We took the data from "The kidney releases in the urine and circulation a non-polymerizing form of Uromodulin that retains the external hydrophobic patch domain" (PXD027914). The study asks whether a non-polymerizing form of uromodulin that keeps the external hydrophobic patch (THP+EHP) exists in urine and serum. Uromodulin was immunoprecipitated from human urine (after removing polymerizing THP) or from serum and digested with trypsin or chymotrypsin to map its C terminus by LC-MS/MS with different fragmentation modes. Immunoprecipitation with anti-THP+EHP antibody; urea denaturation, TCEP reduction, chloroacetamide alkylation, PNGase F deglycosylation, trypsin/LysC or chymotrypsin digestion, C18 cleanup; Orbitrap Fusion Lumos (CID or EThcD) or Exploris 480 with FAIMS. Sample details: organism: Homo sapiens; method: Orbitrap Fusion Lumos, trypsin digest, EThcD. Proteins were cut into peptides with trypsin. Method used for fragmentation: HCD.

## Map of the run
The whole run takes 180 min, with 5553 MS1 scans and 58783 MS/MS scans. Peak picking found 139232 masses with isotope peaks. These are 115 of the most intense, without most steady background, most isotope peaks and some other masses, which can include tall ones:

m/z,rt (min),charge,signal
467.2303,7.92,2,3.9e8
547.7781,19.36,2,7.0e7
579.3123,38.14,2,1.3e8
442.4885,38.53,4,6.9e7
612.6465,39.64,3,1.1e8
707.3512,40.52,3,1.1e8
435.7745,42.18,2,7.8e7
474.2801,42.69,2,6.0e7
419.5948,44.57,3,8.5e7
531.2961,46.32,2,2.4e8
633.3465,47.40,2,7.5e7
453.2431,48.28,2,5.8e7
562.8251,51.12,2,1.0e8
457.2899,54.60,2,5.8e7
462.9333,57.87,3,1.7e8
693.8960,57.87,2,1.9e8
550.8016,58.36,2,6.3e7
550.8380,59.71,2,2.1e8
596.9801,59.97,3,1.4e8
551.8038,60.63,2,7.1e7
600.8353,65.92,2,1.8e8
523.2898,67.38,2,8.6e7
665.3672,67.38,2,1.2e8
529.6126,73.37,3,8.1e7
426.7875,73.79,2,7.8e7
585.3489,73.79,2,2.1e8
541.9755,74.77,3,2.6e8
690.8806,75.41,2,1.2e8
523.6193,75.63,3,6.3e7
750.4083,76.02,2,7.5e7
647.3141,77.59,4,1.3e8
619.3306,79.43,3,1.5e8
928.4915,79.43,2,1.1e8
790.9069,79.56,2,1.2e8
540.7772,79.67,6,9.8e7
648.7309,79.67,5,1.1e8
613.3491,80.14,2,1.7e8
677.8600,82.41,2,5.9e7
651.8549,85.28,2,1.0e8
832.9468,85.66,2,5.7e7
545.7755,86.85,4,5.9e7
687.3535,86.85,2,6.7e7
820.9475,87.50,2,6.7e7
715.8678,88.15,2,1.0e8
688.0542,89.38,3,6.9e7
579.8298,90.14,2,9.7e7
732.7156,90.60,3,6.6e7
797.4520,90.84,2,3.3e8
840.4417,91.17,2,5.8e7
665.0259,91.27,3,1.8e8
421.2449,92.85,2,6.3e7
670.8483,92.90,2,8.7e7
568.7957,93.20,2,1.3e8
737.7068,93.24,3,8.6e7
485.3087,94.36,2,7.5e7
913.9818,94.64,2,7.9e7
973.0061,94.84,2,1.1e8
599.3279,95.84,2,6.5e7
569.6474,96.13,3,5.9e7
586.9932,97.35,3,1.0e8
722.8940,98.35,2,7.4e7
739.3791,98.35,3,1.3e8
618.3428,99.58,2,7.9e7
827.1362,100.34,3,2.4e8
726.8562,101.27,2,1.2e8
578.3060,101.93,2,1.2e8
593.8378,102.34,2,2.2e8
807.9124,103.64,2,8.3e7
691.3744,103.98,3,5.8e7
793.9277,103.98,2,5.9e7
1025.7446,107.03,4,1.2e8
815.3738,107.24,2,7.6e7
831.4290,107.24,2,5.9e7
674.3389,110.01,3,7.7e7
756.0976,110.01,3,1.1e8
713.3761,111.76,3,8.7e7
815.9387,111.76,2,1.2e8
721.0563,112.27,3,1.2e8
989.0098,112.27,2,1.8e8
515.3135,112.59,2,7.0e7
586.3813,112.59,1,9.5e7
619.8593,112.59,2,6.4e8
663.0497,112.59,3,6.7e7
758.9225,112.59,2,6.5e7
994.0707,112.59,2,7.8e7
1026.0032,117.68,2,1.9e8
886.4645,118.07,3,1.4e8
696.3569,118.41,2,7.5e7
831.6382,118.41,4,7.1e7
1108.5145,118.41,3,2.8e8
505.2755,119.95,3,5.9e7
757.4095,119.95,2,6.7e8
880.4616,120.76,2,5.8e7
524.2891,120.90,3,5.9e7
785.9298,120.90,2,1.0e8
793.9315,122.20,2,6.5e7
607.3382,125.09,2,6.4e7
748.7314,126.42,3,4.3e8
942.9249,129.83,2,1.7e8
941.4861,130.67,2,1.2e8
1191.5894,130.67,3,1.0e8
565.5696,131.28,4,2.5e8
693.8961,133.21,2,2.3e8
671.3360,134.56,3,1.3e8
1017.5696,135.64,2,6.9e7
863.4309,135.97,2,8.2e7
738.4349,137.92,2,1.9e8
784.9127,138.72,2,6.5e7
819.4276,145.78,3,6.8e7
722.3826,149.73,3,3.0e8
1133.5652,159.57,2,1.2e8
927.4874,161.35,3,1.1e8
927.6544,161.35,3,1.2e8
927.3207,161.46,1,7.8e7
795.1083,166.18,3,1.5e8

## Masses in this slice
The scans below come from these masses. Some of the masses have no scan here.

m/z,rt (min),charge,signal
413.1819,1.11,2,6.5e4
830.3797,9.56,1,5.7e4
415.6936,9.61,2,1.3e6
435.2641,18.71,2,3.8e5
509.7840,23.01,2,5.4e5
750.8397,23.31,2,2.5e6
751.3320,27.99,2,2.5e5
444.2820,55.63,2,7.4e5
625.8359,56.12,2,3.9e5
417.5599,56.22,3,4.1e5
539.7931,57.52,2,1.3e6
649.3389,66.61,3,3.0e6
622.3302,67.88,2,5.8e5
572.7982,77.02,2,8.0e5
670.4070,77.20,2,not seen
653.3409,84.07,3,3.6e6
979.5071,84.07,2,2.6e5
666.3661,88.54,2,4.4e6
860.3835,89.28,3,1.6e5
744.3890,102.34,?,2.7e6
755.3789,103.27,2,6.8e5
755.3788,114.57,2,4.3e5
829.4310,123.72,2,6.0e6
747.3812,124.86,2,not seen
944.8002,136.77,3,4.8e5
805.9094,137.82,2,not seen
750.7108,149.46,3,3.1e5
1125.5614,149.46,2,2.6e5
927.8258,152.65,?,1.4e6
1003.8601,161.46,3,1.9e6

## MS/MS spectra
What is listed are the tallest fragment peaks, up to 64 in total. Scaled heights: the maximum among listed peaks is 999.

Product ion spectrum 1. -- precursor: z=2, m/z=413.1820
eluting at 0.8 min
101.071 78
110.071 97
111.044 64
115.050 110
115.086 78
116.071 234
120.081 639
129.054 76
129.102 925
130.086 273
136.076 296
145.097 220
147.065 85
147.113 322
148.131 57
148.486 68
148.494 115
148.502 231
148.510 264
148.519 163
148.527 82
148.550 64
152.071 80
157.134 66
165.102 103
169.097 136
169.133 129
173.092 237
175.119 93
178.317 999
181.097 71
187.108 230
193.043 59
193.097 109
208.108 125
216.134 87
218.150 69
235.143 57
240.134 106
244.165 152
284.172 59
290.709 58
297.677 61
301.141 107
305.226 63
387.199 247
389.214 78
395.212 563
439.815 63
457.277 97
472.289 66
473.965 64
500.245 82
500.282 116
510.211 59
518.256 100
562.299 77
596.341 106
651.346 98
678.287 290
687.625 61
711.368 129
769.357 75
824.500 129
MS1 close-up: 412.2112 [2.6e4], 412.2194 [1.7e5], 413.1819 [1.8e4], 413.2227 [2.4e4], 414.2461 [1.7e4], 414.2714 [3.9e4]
Top hit: FC[Carbamidomethyl]ENGAK 85%
Explained peaks: y1-H2O+ 129.102; F immonium 120.081; y1+ 147.113; y6+ 678.287; y1-NH3+ 130.086; y5+ 518.256; y5-H2O+ 500.245; y4+ 389.214; y2+ 218.150

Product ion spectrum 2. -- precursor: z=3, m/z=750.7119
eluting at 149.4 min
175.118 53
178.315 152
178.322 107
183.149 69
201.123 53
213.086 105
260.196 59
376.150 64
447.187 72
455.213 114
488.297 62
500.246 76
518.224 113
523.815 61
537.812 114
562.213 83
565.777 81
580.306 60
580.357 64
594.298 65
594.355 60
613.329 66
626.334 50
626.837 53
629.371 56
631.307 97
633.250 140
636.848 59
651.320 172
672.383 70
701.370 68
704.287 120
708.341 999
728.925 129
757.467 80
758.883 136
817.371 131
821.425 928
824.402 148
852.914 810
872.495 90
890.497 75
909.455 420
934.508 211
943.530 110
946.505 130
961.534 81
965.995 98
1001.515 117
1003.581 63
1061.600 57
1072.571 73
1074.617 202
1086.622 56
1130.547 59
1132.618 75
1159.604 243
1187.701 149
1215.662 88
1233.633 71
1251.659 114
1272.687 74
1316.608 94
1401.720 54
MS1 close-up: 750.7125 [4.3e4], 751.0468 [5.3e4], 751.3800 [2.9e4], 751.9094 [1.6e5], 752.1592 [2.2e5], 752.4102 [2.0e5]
Top hit: ADPDYAALSLGNQILGGGGFGTR 99%
Explained peaks: y8+ 708.341; y9+ 821.425; y10+ 934.508; y7+ 651.320; b6+ 633.250; b8+ 817.371; b7+ 704.287; internal PDYAA 518.224; internal PDYAAL 631.307; b13+ 1316.608; b5+ 562.213; internal PDYA 447.187; y13+ 1233.633; y6+ 594.298; internal PDY 376.150; y1+ 175.118

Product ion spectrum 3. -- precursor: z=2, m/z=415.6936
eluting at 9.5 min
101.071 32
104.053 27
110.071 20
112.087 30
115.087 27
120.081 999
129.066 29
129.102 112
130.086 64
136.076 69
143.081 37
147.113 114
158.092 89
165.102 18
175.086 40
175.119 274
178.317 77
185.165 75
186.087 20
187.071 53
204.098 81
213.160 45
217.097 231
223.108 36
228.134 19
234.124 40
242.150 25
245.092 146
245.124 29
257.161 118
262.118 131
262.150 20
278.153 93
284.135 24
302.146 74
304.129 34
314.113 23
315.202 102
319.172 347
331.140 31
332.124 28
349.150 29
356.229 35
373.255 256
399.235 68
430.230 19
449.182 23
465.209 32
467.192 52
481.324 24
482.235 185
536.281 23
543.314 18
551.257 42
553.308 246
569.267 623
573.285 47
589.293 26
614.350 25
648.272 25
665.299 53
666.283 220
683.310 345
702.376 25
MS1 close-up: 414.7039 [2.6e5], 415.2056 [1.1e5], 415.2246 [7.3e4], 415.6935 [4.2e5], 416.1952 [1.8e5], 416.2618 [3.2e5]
Top hit: FNSYGSR 99%
Explained peaks: F immonium 120.081; y5+ 569.267; y3+ 319.172; y6+ 683.310; y1+ 175.119; y6-NH3+ 666.283; y4+ 482.235; b2-NH3+ 245.092; b2+ 262.118; y1-NH3+ 158.092; y3-NH3+ 302.146; Y immonium 136.076; y6-H2O+ 665.299; y5-H2O+ 551.257; a2+ 234.124; y4-NH3+ 465.209; b3-H2O+ 331.140; R-NH3 immonium 112.087; y2-NH3+ 245.124; b3+ 349.150; b3-NH3+ 332.124; y2+ 262.150

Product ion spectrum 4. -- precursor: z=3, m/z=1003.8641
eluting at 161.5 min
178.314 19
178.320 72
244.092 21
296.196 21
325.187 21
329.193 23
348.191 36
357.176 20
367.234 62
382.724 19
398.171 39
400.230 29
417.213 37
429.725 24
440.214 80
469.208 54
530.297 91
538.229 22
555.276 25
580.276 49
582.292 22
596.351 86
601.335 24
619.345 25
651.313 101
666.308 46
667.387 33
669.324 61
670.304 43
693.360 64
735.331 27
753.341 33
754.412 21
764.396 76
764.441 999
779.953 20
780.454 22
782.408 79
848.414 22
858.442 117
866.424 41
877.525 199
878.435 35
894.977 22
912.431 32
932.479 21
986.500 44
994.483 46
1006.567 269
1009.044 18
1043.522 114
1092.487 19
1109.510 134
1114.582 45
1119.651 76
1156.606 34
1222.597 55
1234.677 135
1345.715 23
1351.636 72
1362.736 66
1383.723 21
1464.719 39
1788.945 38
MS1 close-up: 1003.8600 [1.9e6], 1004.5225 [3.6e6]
Top hit: IAYYASLPINDPESLQDIELPAPVAGPR 90%
Explained peaks: y8+ 764.441; y10+ 1006.567; y9+ 877.525; y12+ 1234.677; b6-H2O+ 651.313; y6+ 596.351; internal PIND 440.214; b7+ 782.408; y11+ 1119.651; b7-H2O+ 764.396; y13+ 1362.736; b6+ 669.324; internal AYYA 469.208; internal PINDPE 666.308; y21++ 1114.582; internal PESLQD 670.304; internal AYY 398.171; y17+ 1788.945; b3+ 348.191; y7+ 667.387; y4+ 400.230; internal PESLQ 555.276; y13-NH3+ 1345.715; y3+ 329.193; b5+ 582.292; y17++ 894.977; internal PIN 325.187; a7+ 754.412; internal QD 244.092; internal LQD 357.176; y8++ 382.724

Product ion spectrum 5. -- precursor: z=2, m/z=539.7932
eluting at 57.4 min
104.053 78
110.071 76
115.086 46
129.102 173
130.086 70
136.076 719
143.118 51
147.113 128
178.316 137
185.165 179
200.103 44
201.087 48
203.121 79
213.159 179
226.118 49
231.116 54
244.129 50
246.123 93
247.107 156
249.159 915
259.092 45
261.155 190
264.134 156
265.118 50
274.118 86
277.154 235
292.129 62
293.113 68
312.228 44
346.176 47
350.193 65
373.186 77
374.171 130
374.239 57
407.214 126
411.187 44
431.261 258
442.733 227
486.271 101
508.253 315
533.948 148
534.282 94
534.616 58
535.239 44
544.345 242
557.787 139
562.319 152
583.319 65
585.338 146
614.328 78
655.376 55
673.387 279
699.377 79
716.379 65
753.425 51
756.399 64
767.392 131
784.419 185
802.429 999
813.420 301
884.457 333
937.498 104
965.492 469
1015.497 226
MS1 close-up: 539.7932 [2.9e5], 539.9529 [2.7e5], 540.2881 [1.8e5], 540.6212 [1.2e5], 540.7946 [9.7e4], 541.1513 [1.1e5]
Top hit: LYEELGLNK 99%
Explained peaks: y7+ 802.429; a2+ 249.159; Y immonium 136.076; y8+ 965.492; y6+ 673.387; y4+ 431.261; y5+ 544.345; b2+ 277.154; y2+ 261.155; y7-H2O+ 784.419; y1-H2O+ 129.102; y1+ 147.113; y1-NH3+ 130.086; internal YE 293.113; y3+ 374.239; y6-H2O+ 655.376; internal YE-CO 265.118; y2-NH3+ 244.129; internal EE 259.092; b4+ 535.239
Probable second peptide in the scan: QYVLVMAGGHGSLGTK, charge 3, m/z 539.95; its peaks: b2+ 292.129; y6+ 562.319; y7+ 699.377; y8+ 756.399; y9+ 813.420; y10+ 884.457; y11+ 1015.497

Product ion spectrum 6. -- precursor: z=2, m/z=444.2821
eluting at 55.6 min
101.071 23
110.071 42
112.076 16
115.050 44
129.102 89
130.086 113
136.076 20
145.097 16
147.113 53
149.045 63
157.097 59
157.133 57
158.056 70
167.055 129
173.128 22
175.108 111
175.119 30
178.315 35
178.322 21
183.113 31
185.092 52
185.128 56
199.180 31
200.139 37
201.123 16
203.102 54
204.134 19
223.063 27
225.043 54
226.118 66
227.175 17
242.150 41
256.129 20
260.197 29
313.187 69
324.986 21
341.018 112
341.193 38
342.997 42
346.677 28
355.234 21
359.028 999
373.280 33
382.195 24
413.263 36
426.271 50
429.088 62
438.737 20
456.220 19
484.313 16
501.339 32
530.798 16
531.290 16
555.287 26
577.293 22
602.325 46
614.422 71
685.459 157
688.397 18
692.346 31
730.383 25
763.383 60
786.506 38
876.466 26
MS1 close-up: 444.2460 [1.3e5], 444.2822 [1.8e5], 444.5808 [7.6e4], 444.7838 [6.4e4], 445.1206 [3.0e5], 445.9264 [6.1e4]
Top hit: TTALQLLK 99%
Explained peaks: y6+ 685.459; y1-NH3+ 130.086; a2+ 175.108; y1-H2O+ 129.102; y5+ 614.422; internal ALQ 313.187; b2+ 203.102; y1+ 147.113; b2-H2O+ 185.092; internal ALQL 426.271; y7+ 786.506; y3+ 373.280; y4+ 501.339; y2+ 260.197; Q immonium 101.071; internal LQL 355.234; b3-H2O+ 256.129; y4-NH3+ 484.313

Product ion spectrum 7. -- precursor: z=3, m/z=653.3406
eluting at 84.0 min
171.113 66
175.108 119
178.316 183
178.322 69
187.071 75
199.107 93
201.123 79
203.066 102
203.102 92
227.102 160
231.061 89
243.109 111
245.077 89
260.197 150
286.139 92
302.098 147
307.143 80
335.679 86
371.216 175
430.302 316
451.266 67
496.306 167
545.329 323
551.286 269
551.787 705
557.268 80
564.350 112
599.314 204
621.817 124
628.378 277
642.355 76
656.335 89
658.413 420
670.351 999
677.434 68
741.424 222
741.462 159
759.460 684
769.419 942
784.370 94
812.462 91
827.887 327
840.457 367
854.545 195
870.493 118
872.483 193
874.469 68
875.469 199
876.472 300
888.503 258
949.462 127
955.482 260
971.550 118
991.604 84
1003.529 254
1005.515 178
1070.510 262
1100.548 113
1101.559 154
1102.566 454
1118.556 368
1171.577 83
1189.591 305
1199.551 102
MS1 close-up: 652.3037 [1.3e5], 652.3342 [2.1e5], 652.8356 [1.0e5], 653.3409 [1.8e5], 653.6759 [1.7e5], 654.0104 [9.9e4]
Top hit: IERAEAVADDETLDGLIK 99%
Explained peaks: b6+ 670.351; b7+ 769.419; y7+ 759.460; y6+ 658.413; y10+ 1118.556; b8+ 840.457; y5+ 545.329; y4+ 430.302; y11+ 1189.591; b10+ 1070.510; b9+ 955.482; y8+ 888.503; y9+ 1003.529; a7+ 741.424; b5+ 599.314; y10-H2O+ isotope 1101.559; y2+ 260.197; internal ADD 302.098; y8-H2O+ 870.493; y10-H2O+ 1100.548; internal DD-CO 203.066; b11+ 1199.551; b15-H2O++ 784.370; internal VAD 286.139; a8+ 812.462; internal DD 231.061; internal DE 245.077; b6++ 335.679; y11-H2O+ 1171.577; a6+ 642.355; internal AD 187.071; internal AV 171.113

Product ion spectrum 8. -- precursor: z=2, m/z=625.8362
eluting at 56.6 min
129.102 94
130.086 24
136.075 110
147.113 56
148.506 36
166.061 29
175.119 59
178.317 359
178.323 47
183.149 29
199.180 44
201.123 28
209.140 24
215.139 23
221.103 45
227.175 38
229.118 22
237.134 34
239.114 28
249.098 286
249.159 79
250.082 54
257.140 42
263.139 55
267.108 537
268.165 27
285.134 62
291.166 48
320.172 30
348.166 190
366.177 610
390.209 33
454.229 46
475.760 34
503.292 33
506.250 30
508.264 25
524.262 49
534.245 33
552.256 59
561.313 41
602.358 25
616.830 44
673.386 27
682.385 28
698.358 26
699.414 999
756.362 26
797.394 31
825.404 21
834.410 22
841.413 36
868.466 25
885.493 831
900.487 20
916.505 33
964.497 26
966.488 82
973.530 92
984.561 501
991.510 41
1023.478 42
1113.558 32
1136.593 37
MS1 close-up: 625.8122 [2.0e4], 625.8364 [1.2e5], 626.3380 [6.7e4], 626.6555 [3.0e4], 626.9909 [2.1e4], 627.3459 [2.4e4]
Top hit: EHVWPVLSAGR 99%
Explained peaks: y7+ 699.414; y8+ 885.493; b3+ 366.177; b2+ 267.108; y9+ 984.561; b2-H2O+ 249.098; b3-H2O+ 348.166; y1+ 175.119; b4+ 552.256; a4+ 524.262; p-H2O++ 616.830; y10++ 561.313; internal HV 237.134; y5+ 503.292; y4+ 390.209; b4-H2O+ 534.245; internal LS 201.123; y7-NH3+ 682.385; a2+ 239.114; y8-NH3+ 868.466; y6+ 602.358; internal HV-CO 209.140

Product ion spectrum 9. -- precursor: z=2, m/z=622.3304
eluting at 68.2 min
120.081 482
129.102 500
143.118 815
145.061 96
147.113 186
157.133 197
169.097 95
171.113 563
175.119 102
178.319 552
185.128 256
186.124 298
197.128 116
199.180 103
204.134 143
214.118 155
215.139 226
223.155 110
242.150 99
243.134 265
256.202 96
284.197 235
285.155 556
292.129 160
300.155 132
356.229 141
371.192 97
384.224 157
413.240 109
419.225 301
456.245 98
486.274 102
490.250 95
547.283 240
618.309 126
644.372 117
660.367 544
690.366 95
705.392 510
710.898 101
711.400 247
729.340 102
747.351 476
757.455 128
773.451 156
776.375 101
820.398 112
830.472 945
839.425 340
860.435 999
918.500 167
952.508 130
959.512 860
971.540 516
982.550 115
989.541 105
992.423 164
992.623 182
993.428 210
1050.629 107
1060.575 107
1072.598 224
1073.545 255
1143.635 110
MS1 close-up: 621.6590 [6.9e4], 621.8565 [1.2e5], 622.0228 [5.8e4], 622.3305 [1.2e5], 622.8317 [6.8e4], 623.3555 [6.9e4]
Top hit: GINVIEQDLDK 99%
Explained peaks: y7+ 860.435; y8+ 959.512; a2+ 143.118; b2+ 171.113; b3+ 285.155; y1-H2O+ 129.102; y6+ 747.351; y9+ 1073.545; y1+ 147.113; b4+ 384.224; a4+ 356.229; y5+ 618.309; y6-H2O+ 729.340; internal NVIE 456.245; internal IEQ 371.192; y4+ 490.250

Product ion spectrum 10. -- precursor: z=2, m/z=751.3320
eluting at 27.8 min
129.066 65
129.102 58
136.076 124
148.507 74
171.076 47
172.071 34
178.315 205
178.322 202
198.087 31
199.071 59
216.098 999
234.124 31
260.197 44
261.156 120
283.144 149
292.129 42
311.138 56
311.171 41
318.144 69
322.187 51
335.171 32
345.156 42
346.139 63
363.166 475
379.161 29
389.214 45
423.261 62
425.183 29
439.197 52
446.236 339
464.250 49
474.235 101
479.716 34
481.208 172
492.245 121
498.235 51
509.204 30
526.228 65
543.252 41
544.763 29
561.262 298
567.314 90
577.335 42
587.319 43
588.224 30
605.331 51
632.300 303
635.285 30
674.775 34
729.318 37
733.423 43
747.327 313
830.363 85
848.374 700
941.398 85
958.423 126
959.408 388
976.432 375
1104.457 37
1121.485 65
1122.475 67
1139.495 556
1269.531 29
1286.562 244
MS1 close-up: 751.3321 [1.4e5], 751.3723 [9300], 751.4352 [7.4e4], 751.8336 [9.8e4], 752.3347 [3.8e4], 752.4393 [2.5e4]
Top hit: TNFYQTDAN[Deamidated]GQNK 99%
Explained peaks: b2+ 216.098; y8+ 848.374; y10+ 1139.495; b3+ 363.166; y9-NH3+ 959.408; y9+ 976.432; y4+ 446.236; y7+ 747.327; y6+ 632.300; y5+ 561.262; y11+ 1286.562; internal FY-CO 283.144; y9-H2O+ 958.423; Y immonium 136.076; y2+ 261.156; y8-H2O+ 830.363; b8+ 941.398; y10-NH3+ 1122.475; b4+ 526.228; y10-H2O+ 1121.485; b3-NH3+ 346.139; b2-NH3+ 199.071; y1-H2O+ 129.102; internal FY 311.138; internal FYQ 439.197; a4+ 498.235; y3+ 389.214; internal YQ 292.129; b3-H2O+ 345.156; y7-H2O+ 729.318; y9-H2O++ 479.716; a3+ 335.171; b2-H2O+ 198.087; b4-NH3+ 509.204; internal NFY 425.183; y11-NH3+ 1269.531

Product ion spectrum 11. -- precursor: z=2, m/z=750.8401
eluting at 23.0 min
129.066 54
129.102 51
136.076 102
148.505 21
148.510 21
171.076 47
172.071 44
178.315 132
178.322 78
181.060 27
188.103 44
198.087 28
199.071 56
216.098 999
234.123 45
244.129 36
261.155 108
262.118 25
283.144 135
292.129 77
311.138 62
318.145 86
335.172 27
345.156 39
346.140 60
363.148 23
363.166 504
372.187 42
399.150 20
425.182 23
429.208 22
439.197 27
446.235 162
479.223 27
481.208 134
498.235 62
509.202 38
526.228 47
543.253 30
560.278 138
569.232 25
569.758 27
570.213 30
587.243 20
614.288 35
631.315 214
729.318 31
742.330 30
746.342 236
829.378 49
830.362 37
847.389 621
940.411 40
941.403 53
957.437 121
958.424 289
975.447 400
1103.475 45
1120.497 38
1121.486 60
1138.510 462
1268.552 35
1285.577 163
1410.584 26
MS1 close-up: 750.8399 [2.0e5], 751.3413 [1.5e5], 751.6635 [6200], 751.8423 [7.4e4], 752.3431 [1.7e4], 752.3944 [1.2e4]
Compared with scan 10, this peptide measures about 0.98 Da lighter. Shared peaks include scan 10's b2+, b3+, b4+, b8+, y2+ and y4+. Moved by the same mass: that scan's y5+ to 560.278, y6+ to 631.315, y7+ to 746.342, y8+ to 847.389, y9+ to 975.447.
Top hit: TNFYQTDANGQNK 99%
Explained peaks: b2+ 216.098; y8+ 847.389; b3+ 363.166; y10+ 1138.510; y9+ 975.447; y9-NH3+ 958.424; y7+ 746.342; y6+ 631.315; y11+ 1285.577; y4+ 446.235; y5+ 560.278; internal FY-CO 283.144; y9-H2O+ 957.437; y2+ 261.155; Y immonium 136.076; internal YQ 292.129; a4+ 498.235; internal FY 311.138; y10-NH3+ 1121.486; b3-NH3+ 346.140; b2-NH3+ 199.071; b8+ 941.403; y1-H2O+ 129.102; y8-H2O+ 829.378; b4+ 526.228; internal NF-CO 234.123; a2+ 188.103; internal NG 172.071; y3-NH3+ 372.187; b3-H2O+ 345.156; b4-NH3+ 509.202; y10-H2O+ 1120.497; y8-NH3+ 830.362; y2-NH3+ 244.129; y11-NH3+ 1268.552; y6-NH3+ 614.288; y7-NH3+ 729.318; p-NH3++ 742.330; y5-NH3+ 543.253; b2-H2O+ 198.087; a3+ 335.172; y10++ 569.758; y9-H2O++ 479.223; internal FYQ 439.197; internal NF 262.118; internal NFY 425.182; y4-NH3+ 429.208

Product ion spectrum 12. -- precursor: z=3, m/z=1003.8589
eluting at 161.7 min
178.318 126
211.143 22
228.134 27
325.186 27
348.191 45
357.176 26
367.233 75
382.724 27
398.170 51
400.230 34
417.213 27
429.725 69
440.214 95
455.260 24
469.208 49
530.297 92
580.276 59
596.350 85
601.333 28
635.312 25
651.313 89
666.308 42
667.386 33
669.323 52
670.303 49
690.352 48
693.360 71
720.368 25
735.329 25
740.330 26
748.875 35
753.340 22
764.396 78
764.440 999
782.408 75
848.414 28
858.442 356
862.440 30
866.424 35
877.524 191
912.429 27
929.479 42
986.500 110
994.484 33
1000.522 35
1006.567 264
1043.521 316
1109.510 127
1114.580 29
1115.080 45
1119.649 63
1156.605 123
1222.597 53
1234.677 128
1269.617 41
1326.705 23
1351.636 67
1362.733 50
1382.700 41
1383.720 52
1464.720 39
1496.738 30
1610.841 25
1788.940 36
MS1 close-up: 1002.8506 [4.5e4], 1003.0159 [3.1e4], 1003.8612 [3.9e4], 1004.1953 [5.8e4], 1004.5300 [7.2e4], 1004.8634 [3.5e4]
The same precursor as scan 4 and at about the same time. The peaks in common include that scan's y8++, y9+, y10+, y11+, y12+, y13+, y17+ and y21++.
Top hit: IAYYASLPINDPESLQDIELPAPVAGPR 90%
Explained peaks: y8+ 764.440; y10+ 1006.567; y9+ 877.524; y12+ 1234.677; internal PIND 440.214; b6-H2O+ 651.313; y6+ 596.350; b7-H2O+ 764.396; b7+ 782.408; y11+ 1119.649; b6+ 669.323; internal AYY 398.170; y13+ 1362.733; internal PESLQD 670.303; internal AYYA 469.208; b3+ 348.191; y21++ isotope 1115.080; internal PINDPE 666.308; y17+ 1788.940; y4+ 400.230; y7+ 667.386; y21++ 1114.580; internal PIN 325.186; internal IN 228.134; y8++ 382.724; internal LQD 357.176; internal LP 211.143

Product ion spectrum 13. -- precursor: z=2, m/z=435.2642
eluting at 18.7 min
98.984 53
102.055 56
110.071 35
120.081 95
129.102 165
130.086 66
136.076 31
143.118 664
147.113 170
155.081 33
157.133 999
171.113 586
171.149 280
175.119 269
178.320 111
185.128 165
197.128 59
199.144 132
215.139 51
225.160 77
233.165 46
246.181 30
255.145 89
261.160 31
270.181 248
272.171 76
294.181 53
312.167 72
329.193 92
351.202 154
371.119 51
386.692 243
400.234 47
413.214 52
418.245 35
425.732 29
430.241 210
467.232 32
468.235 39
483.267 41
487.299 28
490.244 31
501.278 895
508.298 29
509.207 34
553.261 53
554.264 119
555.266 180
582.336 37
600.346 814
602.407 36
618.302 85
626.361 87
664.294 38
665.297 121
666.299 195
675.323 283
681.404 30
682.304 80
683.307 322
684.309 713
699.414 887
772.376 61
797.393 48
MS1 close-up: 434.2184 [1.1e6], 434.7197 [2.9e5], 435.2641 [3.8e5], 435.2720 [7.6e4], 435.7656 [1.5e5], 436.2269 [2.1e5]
Top hit: AVVVATGPR 99%
Explained peaks: y5+ 501.278; y7+ 699.414; y6+ 600.346; a2+ 143.118; b2+ 171.113; internal VV-CO 171.149; y1+ 175.119; b3+ 270.181; y4+ 430.241; internal VV 199.144; y3+ 329.193; y2-NH3+ 255.145; y2+ 272.171; y3-NH3+ 312.167; y4-NH3+ 413.214; y5-H2O+ 483.267; y6-H2O+ 582.336; internal GP 155.081; y7-H2O+ 681.404
Probable second peptide in the scan: VPGGASMPR, charge 2, m/z 436.23; its peaks: b2+ 197.128; y4+ 490.244; y6+ 618.302; y7+ 675.323; y8+ 772.376

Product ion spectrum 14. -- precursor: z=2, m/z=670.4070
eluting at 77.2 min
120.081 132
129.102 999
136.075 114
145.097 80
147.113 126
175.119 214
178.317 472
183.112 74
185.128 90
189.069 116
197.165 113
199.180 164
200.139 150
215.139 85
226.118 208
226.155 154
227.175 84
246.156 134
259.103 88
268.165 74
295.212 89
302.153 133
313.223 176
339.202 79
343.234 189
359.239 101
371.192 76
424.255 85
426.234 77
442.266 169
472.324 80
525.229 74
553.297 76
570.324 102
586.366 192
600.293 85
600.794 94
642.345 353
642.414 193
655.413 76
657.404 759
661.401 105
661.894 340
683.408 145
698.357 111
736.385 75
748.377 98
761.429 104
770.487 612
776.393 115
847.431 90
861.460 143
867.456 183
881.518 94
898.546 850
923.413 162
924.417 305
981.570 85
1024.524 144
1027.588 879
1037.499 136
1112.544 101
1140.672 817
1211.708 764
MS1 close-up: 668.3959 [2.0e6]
Top hit: KALEQIANLIAR 99%
Explained peaks: y9+ 1027.588; y8+ 898.546; y10+ 1140.672; y11+ 1211.708; y6+ 657.404; y7+ 770.487; p-NH3++ 661.894; y1+ 175.119; y5+ 586.366; b3+ 313.223; b4+ 442.266; internal LI-CO 199.180; b2+ 200.139; b6+ 683.408; y2+ 246.156; p-H2O++ 661.401; b5+ 570.324; y3+ 359.239; y8-NH3+ 881.518; internal AL 185.128; b3-H2O+ 295.212; b9+ 981.570; b4-H2O+ 424.255; internal LI 227.175; y4+ 472.324; b8-NH3++ 426.234; b5-NH3+ 553.297; a6+ 655.413; internal LEQ 371.192; b2-NH3+ 183.112

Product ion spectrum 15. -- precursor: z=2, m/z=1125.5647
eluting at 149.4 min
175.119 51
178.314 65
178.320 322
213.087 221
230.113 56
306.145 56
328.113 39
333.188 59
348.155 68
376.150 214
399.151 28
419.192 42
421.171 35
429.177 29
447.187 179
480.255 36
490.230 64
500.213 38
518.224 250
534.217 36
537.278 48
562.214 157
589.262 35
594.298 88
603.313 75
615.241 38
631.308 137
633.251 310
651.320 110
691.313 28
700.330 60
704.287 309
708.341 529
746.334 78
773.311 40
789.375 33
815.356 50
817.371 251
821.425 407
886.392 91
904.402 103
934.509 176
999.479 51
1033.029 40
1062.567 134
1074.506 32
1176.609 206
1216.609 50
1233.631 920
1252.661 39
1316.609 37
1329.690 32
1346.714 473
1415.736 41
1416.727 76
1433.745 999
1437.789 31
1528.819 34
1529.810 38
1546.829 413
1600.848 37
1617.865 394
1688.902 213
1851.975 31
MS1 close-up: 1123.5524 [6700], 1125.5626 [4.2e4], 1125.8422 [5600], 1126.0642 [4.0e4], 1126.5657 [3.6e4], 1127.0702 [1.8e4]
The same neutral mass as scan 2, at another charge and at about the same time. Recurring here: that scan's b13+, y1+, y6+, y7+, y8+, y9+, y10+ and y13+.
Top hit: ADPDYAALSLGNQILGGGGFGTR 99%
Explained peaks: y15+ 1433.745; y13+ 1233.631; y8+ 708.341; y14+ 1346.714; y16+ 1546.829; y9+ 821.425; y17+ 1617.865; b6+ 633.251; b7+ 704.287; b8+ 817.371; internal PDYAA 518.224; internal DP 213.087; internal PDY 376.150; y18+ 1688.902; y12+ 1176.609; internal PDYA 447.187; y10+ 934.509; b5+ 562.214; internal PDYAAL 631.308; y11+ 1062.567; y7+ 651.320; b9+ 904.402; b9-H2O+ 886.392; y6+ 594.298; y15-NH3+ 1416.727; y3+ 333.188; internal YAA 306.145; b10-H2O+ 999.479; y1+ 175.119; y13-NH3+ 1216.609; y5+ 537.278; y15-H2O+ 1415.736; internal DPD 328.113; b6-H2O+ 615.241; y16-NH3+ 1529.810; b13+ 1316.609; y17-NH3+ 1600.848; a5+ 534.217; y4+ 480.255; internal DYAA 421.171; y16-H2O+ 1528.819; a8+ 789.375; y14-NH3+ 1329.690; b11+ 1074.506; y19+ 1851.975; b4+ 399.151; y8-NH3+ 691.313

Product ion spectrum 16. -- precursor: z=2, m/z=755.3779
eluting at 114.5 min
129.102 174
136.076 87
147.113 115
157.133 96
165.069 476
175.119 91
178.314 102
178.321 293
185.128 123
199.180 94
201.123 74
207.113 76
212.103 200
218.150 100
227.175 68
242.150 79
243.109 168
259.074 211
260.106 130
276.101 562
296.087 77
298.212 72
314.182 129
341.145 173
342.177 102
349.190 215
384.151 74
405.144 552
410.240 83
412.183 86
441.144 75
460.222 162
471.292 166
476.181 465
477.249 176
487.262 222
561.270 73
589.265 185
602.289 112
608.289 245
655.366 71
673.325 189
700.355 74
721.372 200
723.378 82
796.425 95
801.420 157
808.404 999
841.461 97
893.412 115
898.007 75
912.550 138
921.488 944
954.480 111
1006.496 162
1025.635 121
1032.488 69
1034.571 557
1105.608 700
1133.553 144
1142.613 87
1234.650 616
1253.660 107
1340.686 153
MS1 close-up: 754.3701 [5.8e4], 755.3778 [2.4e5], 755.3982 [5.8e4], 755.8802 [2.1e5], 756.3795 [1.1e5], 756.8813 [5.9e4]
Top hit: M[Oxidation]QEALISLMQMAK 99%
Explained peaks: y7+ 808.404; y8+ 921.488; y10+ 1105.608; y11+ 1234.650; b2+ 276.101; y9+ 1034.571; b3+ 405.144; b4+ 476.181; y5+ 608.289; y3+ 349.190; b2-NH3+ 259.074; y6+ 721.372; b2-CH4SO+ 212.103; b5+ 589.265; y4+ 477.249; y1-H2O+ 129.102; b3-CH4SO+ 341.145; y4-NH3+ 460.222; internal MQ 260.106; internal AL 185.128; y1+ 147.113; y2+ 218.150; internal AL-CO 157.133; internal LI-CO 199.180; b4-CH4SO+ 412.183; p-CH4SO++ 723.378; y2-NH3+ 201.123; a5+ 561.270; internal ALI 298.212; internal LI 227.175

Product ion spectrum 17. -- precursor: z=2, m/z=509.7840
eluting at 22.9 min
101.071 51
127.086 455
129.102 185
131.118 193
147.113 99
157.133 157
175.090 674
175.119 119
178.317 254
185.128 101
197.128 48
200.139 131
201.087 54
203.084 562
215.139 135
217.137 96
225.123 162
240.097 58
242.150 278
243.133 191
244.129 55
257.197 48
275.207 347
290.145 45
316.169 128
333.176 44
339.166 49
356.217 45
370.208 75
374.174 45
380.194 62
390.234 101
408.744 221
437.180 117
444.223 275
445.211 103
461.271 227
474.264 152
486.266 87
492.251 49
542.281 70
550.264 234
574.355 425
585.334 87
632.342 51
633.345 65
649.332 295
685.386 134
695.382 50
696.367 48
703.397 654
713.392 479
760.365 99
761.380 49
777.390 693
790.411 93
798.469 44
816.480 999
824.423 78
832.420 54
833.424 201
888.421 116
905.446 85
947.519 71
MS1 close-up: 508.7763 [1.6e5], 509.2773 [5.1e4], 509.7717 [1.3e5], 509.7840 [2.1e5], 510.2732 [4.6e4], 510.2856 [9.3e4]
Top hit: AMLEIADKK 99%
Explained peaks: y7+ 816.480; a2+ 175.090; y6+ 703.397; b2+ 203.084; y5+ 574.355; y2+ 275.207; y4+ 461.271; y7++ 408.744; internal LE 243.133; y1-H2O+ 129.102; internal LE-H2O 225.123; internal IA-CO 157.133; y8++ 474.264; internal LE-CO 215.139; y6-H2O+ 685.386; b3+ 316.169; b4+ 445.211; y3+ 390.234; internal IA 185.128; y1+ 147.113; y8+ 947.519; internal DK 244.129; y2-H2O+ 257.197; internal MLE 374.174; internal LEI 356.217; y7-H2O+ 798.469

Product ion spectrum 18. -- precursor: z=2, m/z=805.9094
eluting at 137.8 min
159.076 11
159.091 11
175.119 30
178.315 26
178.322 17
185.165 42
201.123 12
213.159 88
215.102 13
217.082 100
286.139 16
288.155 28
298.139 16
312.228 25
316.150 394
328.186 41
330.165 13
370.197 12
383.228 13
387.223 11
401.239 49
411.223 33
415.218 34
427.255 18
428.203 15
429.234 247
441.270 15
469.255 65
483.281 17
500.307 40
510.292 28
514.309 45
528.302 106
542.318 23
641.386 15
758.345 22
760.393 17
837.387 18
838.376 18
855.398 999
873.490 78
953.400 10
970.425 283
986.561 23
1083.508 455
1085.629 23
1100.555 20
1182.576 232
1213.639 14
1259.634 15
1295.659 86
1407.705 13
Top hit: TDVLVLDPSSDFFR 99%
Explained peaks: y7+ 855.398; y9+ 1083.508; b3+ 316.150; y8+ 970.425; b4+ 429.234; y10+ 1182.576; b5+ 528.302; b2+ 217.082; internal VL 213.159; y11+ 1295.659; y3+ 469.255; a4+ 401.239; internal VL-CO 185.165; internal DVL 328.186; a5+ 500.307; b4-H2O+ 411.223; y1+ 175.119; b5-H2O+ 510.292; a3+ 288.155; internal VLV 312.228; y6+ 758.345; y7-H2O+ 837.387; internal DVLV 427.255; y7-NH3+ 838.376; b3-H2O+ 298.139; b6+ 641.386; y7++ 428.203; internal LVLD 441.270; internal DV 215.102; y8-NH3+ 953.400

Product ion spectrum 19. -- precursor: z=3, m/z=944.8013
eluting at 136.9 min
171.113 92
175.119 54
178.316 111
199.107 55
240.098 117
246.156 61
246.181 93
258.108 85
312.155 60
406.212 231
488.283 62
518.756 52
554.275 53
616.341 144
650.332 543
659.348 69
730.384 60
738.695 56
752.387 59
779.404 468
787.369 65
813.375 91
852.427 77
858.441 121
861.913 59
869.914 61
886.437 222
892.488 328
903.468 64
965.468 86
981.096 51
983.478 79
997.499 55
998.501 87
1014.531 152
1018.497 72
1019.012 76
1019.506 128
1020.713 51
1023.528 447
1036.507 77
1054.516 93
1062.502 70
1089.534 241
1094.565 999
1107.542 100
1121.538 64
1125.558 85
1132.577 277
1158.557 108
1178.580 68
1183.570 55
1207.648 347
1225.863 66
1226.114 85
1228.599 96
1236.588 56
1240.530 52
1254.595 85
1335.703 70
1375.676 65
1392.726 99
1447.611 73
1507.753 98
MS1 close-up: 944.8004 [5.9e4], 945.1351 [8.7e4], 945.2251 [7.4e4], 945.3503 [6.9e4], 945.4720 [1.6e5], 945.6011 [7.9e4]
Top hit: EQADGGKPTVAAEADGQIAMIYQELAR 99%
Explained peaks: y9+ 1094.565; y6+ 779.404; y8+ 1023.528; y10+ 1207.648; y7+ 892.488; y5+ 616.341; b2-H2O+ 240.098; b12-H2O+ 1107.542; y12+ 1392.726; y13+ 1507.753; b11+ 1054.516; internal VA 171.113; b17++ 813.375; b10-H2O+ 965.468; b13+ 1254.595; b2+ 258.108; b12+ 1125.558; b10+ 983.478; b11-H2O+ 1036.507; b21-H2O++ 1018.497; y11+ 1335.703; y11-H2O++ 659.348; y4+ 488.283; y2+ 246.156; b18++ 869.914; b13-H2O+ 1236.588; internal PT 199.107; y1+ 175.119; b12-H2O++ 554.275; b11-H2O++ 518.756

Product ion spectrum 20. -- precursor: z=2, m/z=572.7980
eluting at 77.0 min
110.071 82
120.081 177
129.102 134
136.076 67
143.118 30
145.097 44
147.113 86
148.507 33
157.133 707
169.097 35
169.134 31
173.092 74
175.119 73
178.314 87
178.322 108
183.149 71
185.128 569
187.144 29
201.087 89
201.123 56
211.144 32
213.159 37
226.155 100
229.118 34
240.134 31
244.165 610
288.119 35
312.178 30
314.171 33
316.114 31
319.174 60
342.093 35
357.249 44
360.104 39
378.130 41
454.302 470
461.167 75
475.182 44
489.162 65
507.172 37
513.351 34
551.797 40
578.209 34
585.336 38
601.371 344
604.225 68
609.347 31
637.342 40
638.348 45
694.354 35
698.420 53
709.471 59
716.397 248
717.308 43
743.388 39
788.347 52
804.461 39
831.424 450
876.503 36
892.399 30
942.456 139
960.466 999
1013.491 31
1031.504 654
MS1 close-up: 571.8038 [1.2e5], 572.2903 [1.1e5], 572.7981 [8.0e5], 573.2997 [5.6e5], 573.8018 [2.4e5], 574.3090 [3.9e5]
Top hit: LAEDDFPLPK 99%
Explained peaks: y8+ 960.466; a2+ 157.133; y9+ 1031.504; y2+ 244.165; b2+ 185.128; y4+ 454.302; y7+ 831.424; y5+ 601.371; y6+ 716.397; F immonium 120.081; y8-H2O+ 942.456; y1-H2O+ 129.102; y2-H2O+ 226.155; internal AE 201.087; y1+ 147.113; internal AE-CO 173.092; internal PL-CO 183.149; b7+ 788.347; internal DDFP 475.182; y3+ 357.249; internal DDF 378.130; internal EDD 360.104; internal EDDF 507.172; internal EDD-H2O 342.093; b3+ 314.171; internal PL 211.144; internal AED 316.114; y9-H2O+ 1013.491

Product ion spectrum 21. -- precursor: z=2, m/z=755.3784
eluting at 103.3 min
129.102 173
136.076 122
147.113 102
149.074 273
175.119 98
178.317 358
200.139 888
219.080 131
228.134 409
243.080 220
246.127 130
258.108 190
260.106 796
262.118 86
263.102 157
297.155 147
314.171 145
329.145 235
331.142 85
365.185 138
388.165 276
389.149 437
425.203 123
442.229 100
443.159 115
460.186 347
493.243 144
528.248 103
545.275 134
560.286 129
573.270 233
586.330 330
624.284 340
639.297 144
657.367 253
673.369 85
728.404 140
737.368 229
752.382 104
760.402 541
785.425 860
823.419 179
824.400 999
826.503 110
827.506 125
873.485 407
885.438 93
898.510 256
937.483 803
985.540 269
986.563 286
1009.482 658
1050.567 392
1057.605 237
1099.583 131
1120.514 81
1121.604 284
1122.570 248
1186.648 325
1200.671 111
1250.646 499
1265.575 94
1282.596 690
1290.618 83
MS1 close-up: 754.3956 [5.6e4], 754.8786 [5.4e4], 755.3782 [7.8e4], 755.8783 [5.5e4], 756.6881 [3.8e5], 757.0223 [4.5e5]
Top hit: MQEALISLMQM[Oxidation]AK 99%
Explained peaks: y7+ 824.400; y2-H2O+ 200.139; y8+ 937.483; b2+ 260.106; y7-CH4SO+ 760.402; y11+ 1250.646; b3+ 389.149; y8-CH4SO+ 873.485; y9+ 1050.567; b4+ 460.186; y5+ 624.284; y11-CH4SO+ 1186.648; y9-CH4SO+ 986.563; y10+ 1121.604; y10-CH4SO+ 1057.605; internal QEA 329.145; b5+ 573.270; y6+ 737.368; b2-NH3+ 243.080; y1-H2O+ 129.102; internal EAL 314.171; y4+ 493.243; y3+ 365.185; a5+ 545.275; y5-CH4SO+ 560.286; b4-NH3+ 443.159; y1+ 147.113; internal QEAL 442.229; y6-CH4SO+ 673.369

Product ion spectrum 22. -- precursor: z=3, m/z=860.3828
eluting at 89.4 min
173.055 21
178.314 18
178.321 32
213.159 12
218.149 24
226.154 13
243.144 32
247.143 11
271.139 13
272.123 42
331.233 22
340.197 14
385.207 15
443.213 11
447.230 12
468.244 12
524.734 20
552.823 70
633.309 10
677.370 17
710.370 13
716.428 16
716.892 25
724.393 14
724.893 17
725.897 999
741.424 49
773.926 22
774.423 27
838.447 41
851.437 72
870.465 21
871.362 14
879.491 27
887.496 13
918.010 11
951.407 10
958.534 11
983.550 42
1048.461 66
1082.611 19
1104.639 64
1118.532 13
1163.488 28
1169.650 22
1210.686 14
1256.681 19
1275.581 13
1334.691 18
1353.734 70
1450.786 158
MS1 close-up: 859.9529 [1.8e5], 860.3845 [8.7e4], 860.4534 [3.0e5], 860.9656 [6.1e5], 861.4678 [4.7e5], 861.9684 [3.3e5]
Top hit: GGAGAQGYAGLDGANGVDPGC[Carbamidomethyl]TWGSAGR 60%
Explained peaks: y10+ 1048.461; y11+ 1163.488; y10++ 524.734; y5+ 447.230; y6+ 633.309; y9+ 951.407
Probable second peptide in the scan: GGGVPPSSVLEPQVLER, charge 2, m/z 860.97; its peaks: b4+ 271.139; y6+ 741.424; y7+ 870.465; y8+ 983.550; y9+ 1082.611; y10+ 1169.650; y11+ 1256.681; y12+ 1353.734; y13+ 1450.786

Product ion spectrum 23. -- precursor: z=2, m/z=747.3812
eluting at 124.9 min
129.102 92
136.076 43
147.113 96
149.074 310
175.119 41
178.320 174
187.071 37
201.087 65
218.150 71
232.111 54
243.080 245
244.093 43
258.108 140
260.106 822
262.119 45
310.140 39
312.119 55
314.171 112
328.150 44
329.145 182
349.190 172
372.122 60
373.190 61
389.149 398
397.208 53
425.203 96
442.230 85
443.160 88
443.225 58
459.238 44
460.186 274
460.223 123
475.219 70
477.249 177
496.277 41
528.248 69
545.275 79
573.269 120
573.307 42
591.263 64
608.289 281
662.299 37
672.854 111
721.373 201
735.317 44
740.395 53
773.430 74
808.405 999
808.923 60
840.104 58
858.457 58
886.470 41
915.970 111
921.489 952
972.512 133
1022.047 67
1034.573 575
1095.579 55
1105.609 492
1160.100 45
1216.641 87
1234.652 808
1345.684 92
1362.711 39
Against scan 16, the neutral mass is about 15.99 Da lighter. The peaks in common include that scan's y4+, y5+, y6+, y7+, y8+, y9+, y10+ and y11+. Shifted by that mass: that scan's b2+ to 260.106, b3+ to 389.149, b4+ to 460.186, b5+ to 573.269.
Top hit: MQEALISLMQMAK 99%
Explained peaks: y7+ 808.405; y8+ 921.489; b2+ 260.106; y11+ 1234.652; y9+ 1034.573; y10+ 1105.609; b3+ 389.149; y5+ 608.289; b4+ 460.186; b2-NH3+ 243.080; y6+ 721.373; internal QEA 329.145; y4+ 477.249; y3+ 349.190; internal QE 258.108; y4-NH3+ 460.223; b5+ 573.269; internal EAL 314.171; y12-H2O++ 672.854; y1+ 147.113; y12-NH3+ 1345.684; y1-H2O+ 129.102; b4-NH3+ 443.160; y11-H2O+ 1216.641; internal QEAL 442.230; a5+ 545.275; y2+ 218.150; internal EA 201.087; y5-NH3+ 591.263; internal LMQ 373.190; b3-NH3+ 372.122; a2+ 232.111; y4-H2O+ 459.238; b8+ 886.470; y12+ 1362.711

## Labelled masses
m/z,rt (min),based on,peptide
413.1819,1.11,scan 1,FC[Carbamidomethyl]ENGAK
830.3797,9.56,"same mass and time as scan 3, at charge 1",FNSYGSR
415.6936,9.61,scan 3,FNSYGSR
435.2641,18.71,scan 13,AVVVATGPR
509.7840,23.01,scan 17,AMLEIADKK
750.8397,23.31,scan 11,TNFYQTDANGQNK
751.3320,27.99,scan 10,TNFYQTDAN[Deamidated]GQNK
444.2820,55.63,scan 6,TTALQLLK
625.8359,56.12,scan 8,EHVWPVLSAGR
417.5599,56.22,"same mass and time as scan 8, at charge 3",EHVWPVLSAGR
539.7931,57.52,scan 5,LYEELGLNK
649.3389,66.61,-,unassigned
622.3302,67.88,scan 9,GINVIEQDLDK
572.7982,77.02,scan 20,LAEDDFPLPK
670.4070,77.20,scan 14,KALEQIANLIAR
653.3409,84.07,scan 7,IERAEAVADDETLDGLIK
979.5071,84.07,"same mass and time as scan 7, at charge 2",IERAEAVADDETLDGLIK
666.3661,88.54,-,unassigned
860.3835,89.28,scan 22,GGAGAQGYAGLDGANGVDPGC[Carbamidomethyl]TWGSAGR (uncertain)
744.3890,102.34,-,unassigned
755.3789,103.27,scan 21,MQEALISLMQM[Oxidation]AK
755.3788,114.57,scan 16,M[Oxidation]QEALISLMQMAK
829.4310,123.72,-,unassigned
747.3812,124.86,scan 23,MQEALISLMQMAK
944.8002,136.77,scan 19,EQADGGKPTVAAEADGQIAMIYQELAR
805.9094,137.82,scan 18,TDVLVLDPSSDFFR
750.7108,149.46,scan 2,ADPDYAALSLGNQILGGGGFGTR
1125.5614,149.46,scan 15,ADPDYAALSLGNQILGGGGFGTR
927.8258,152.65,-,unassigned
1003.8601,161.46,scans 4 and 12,IAYYASLPINDPESLQDIELPAPVAGPR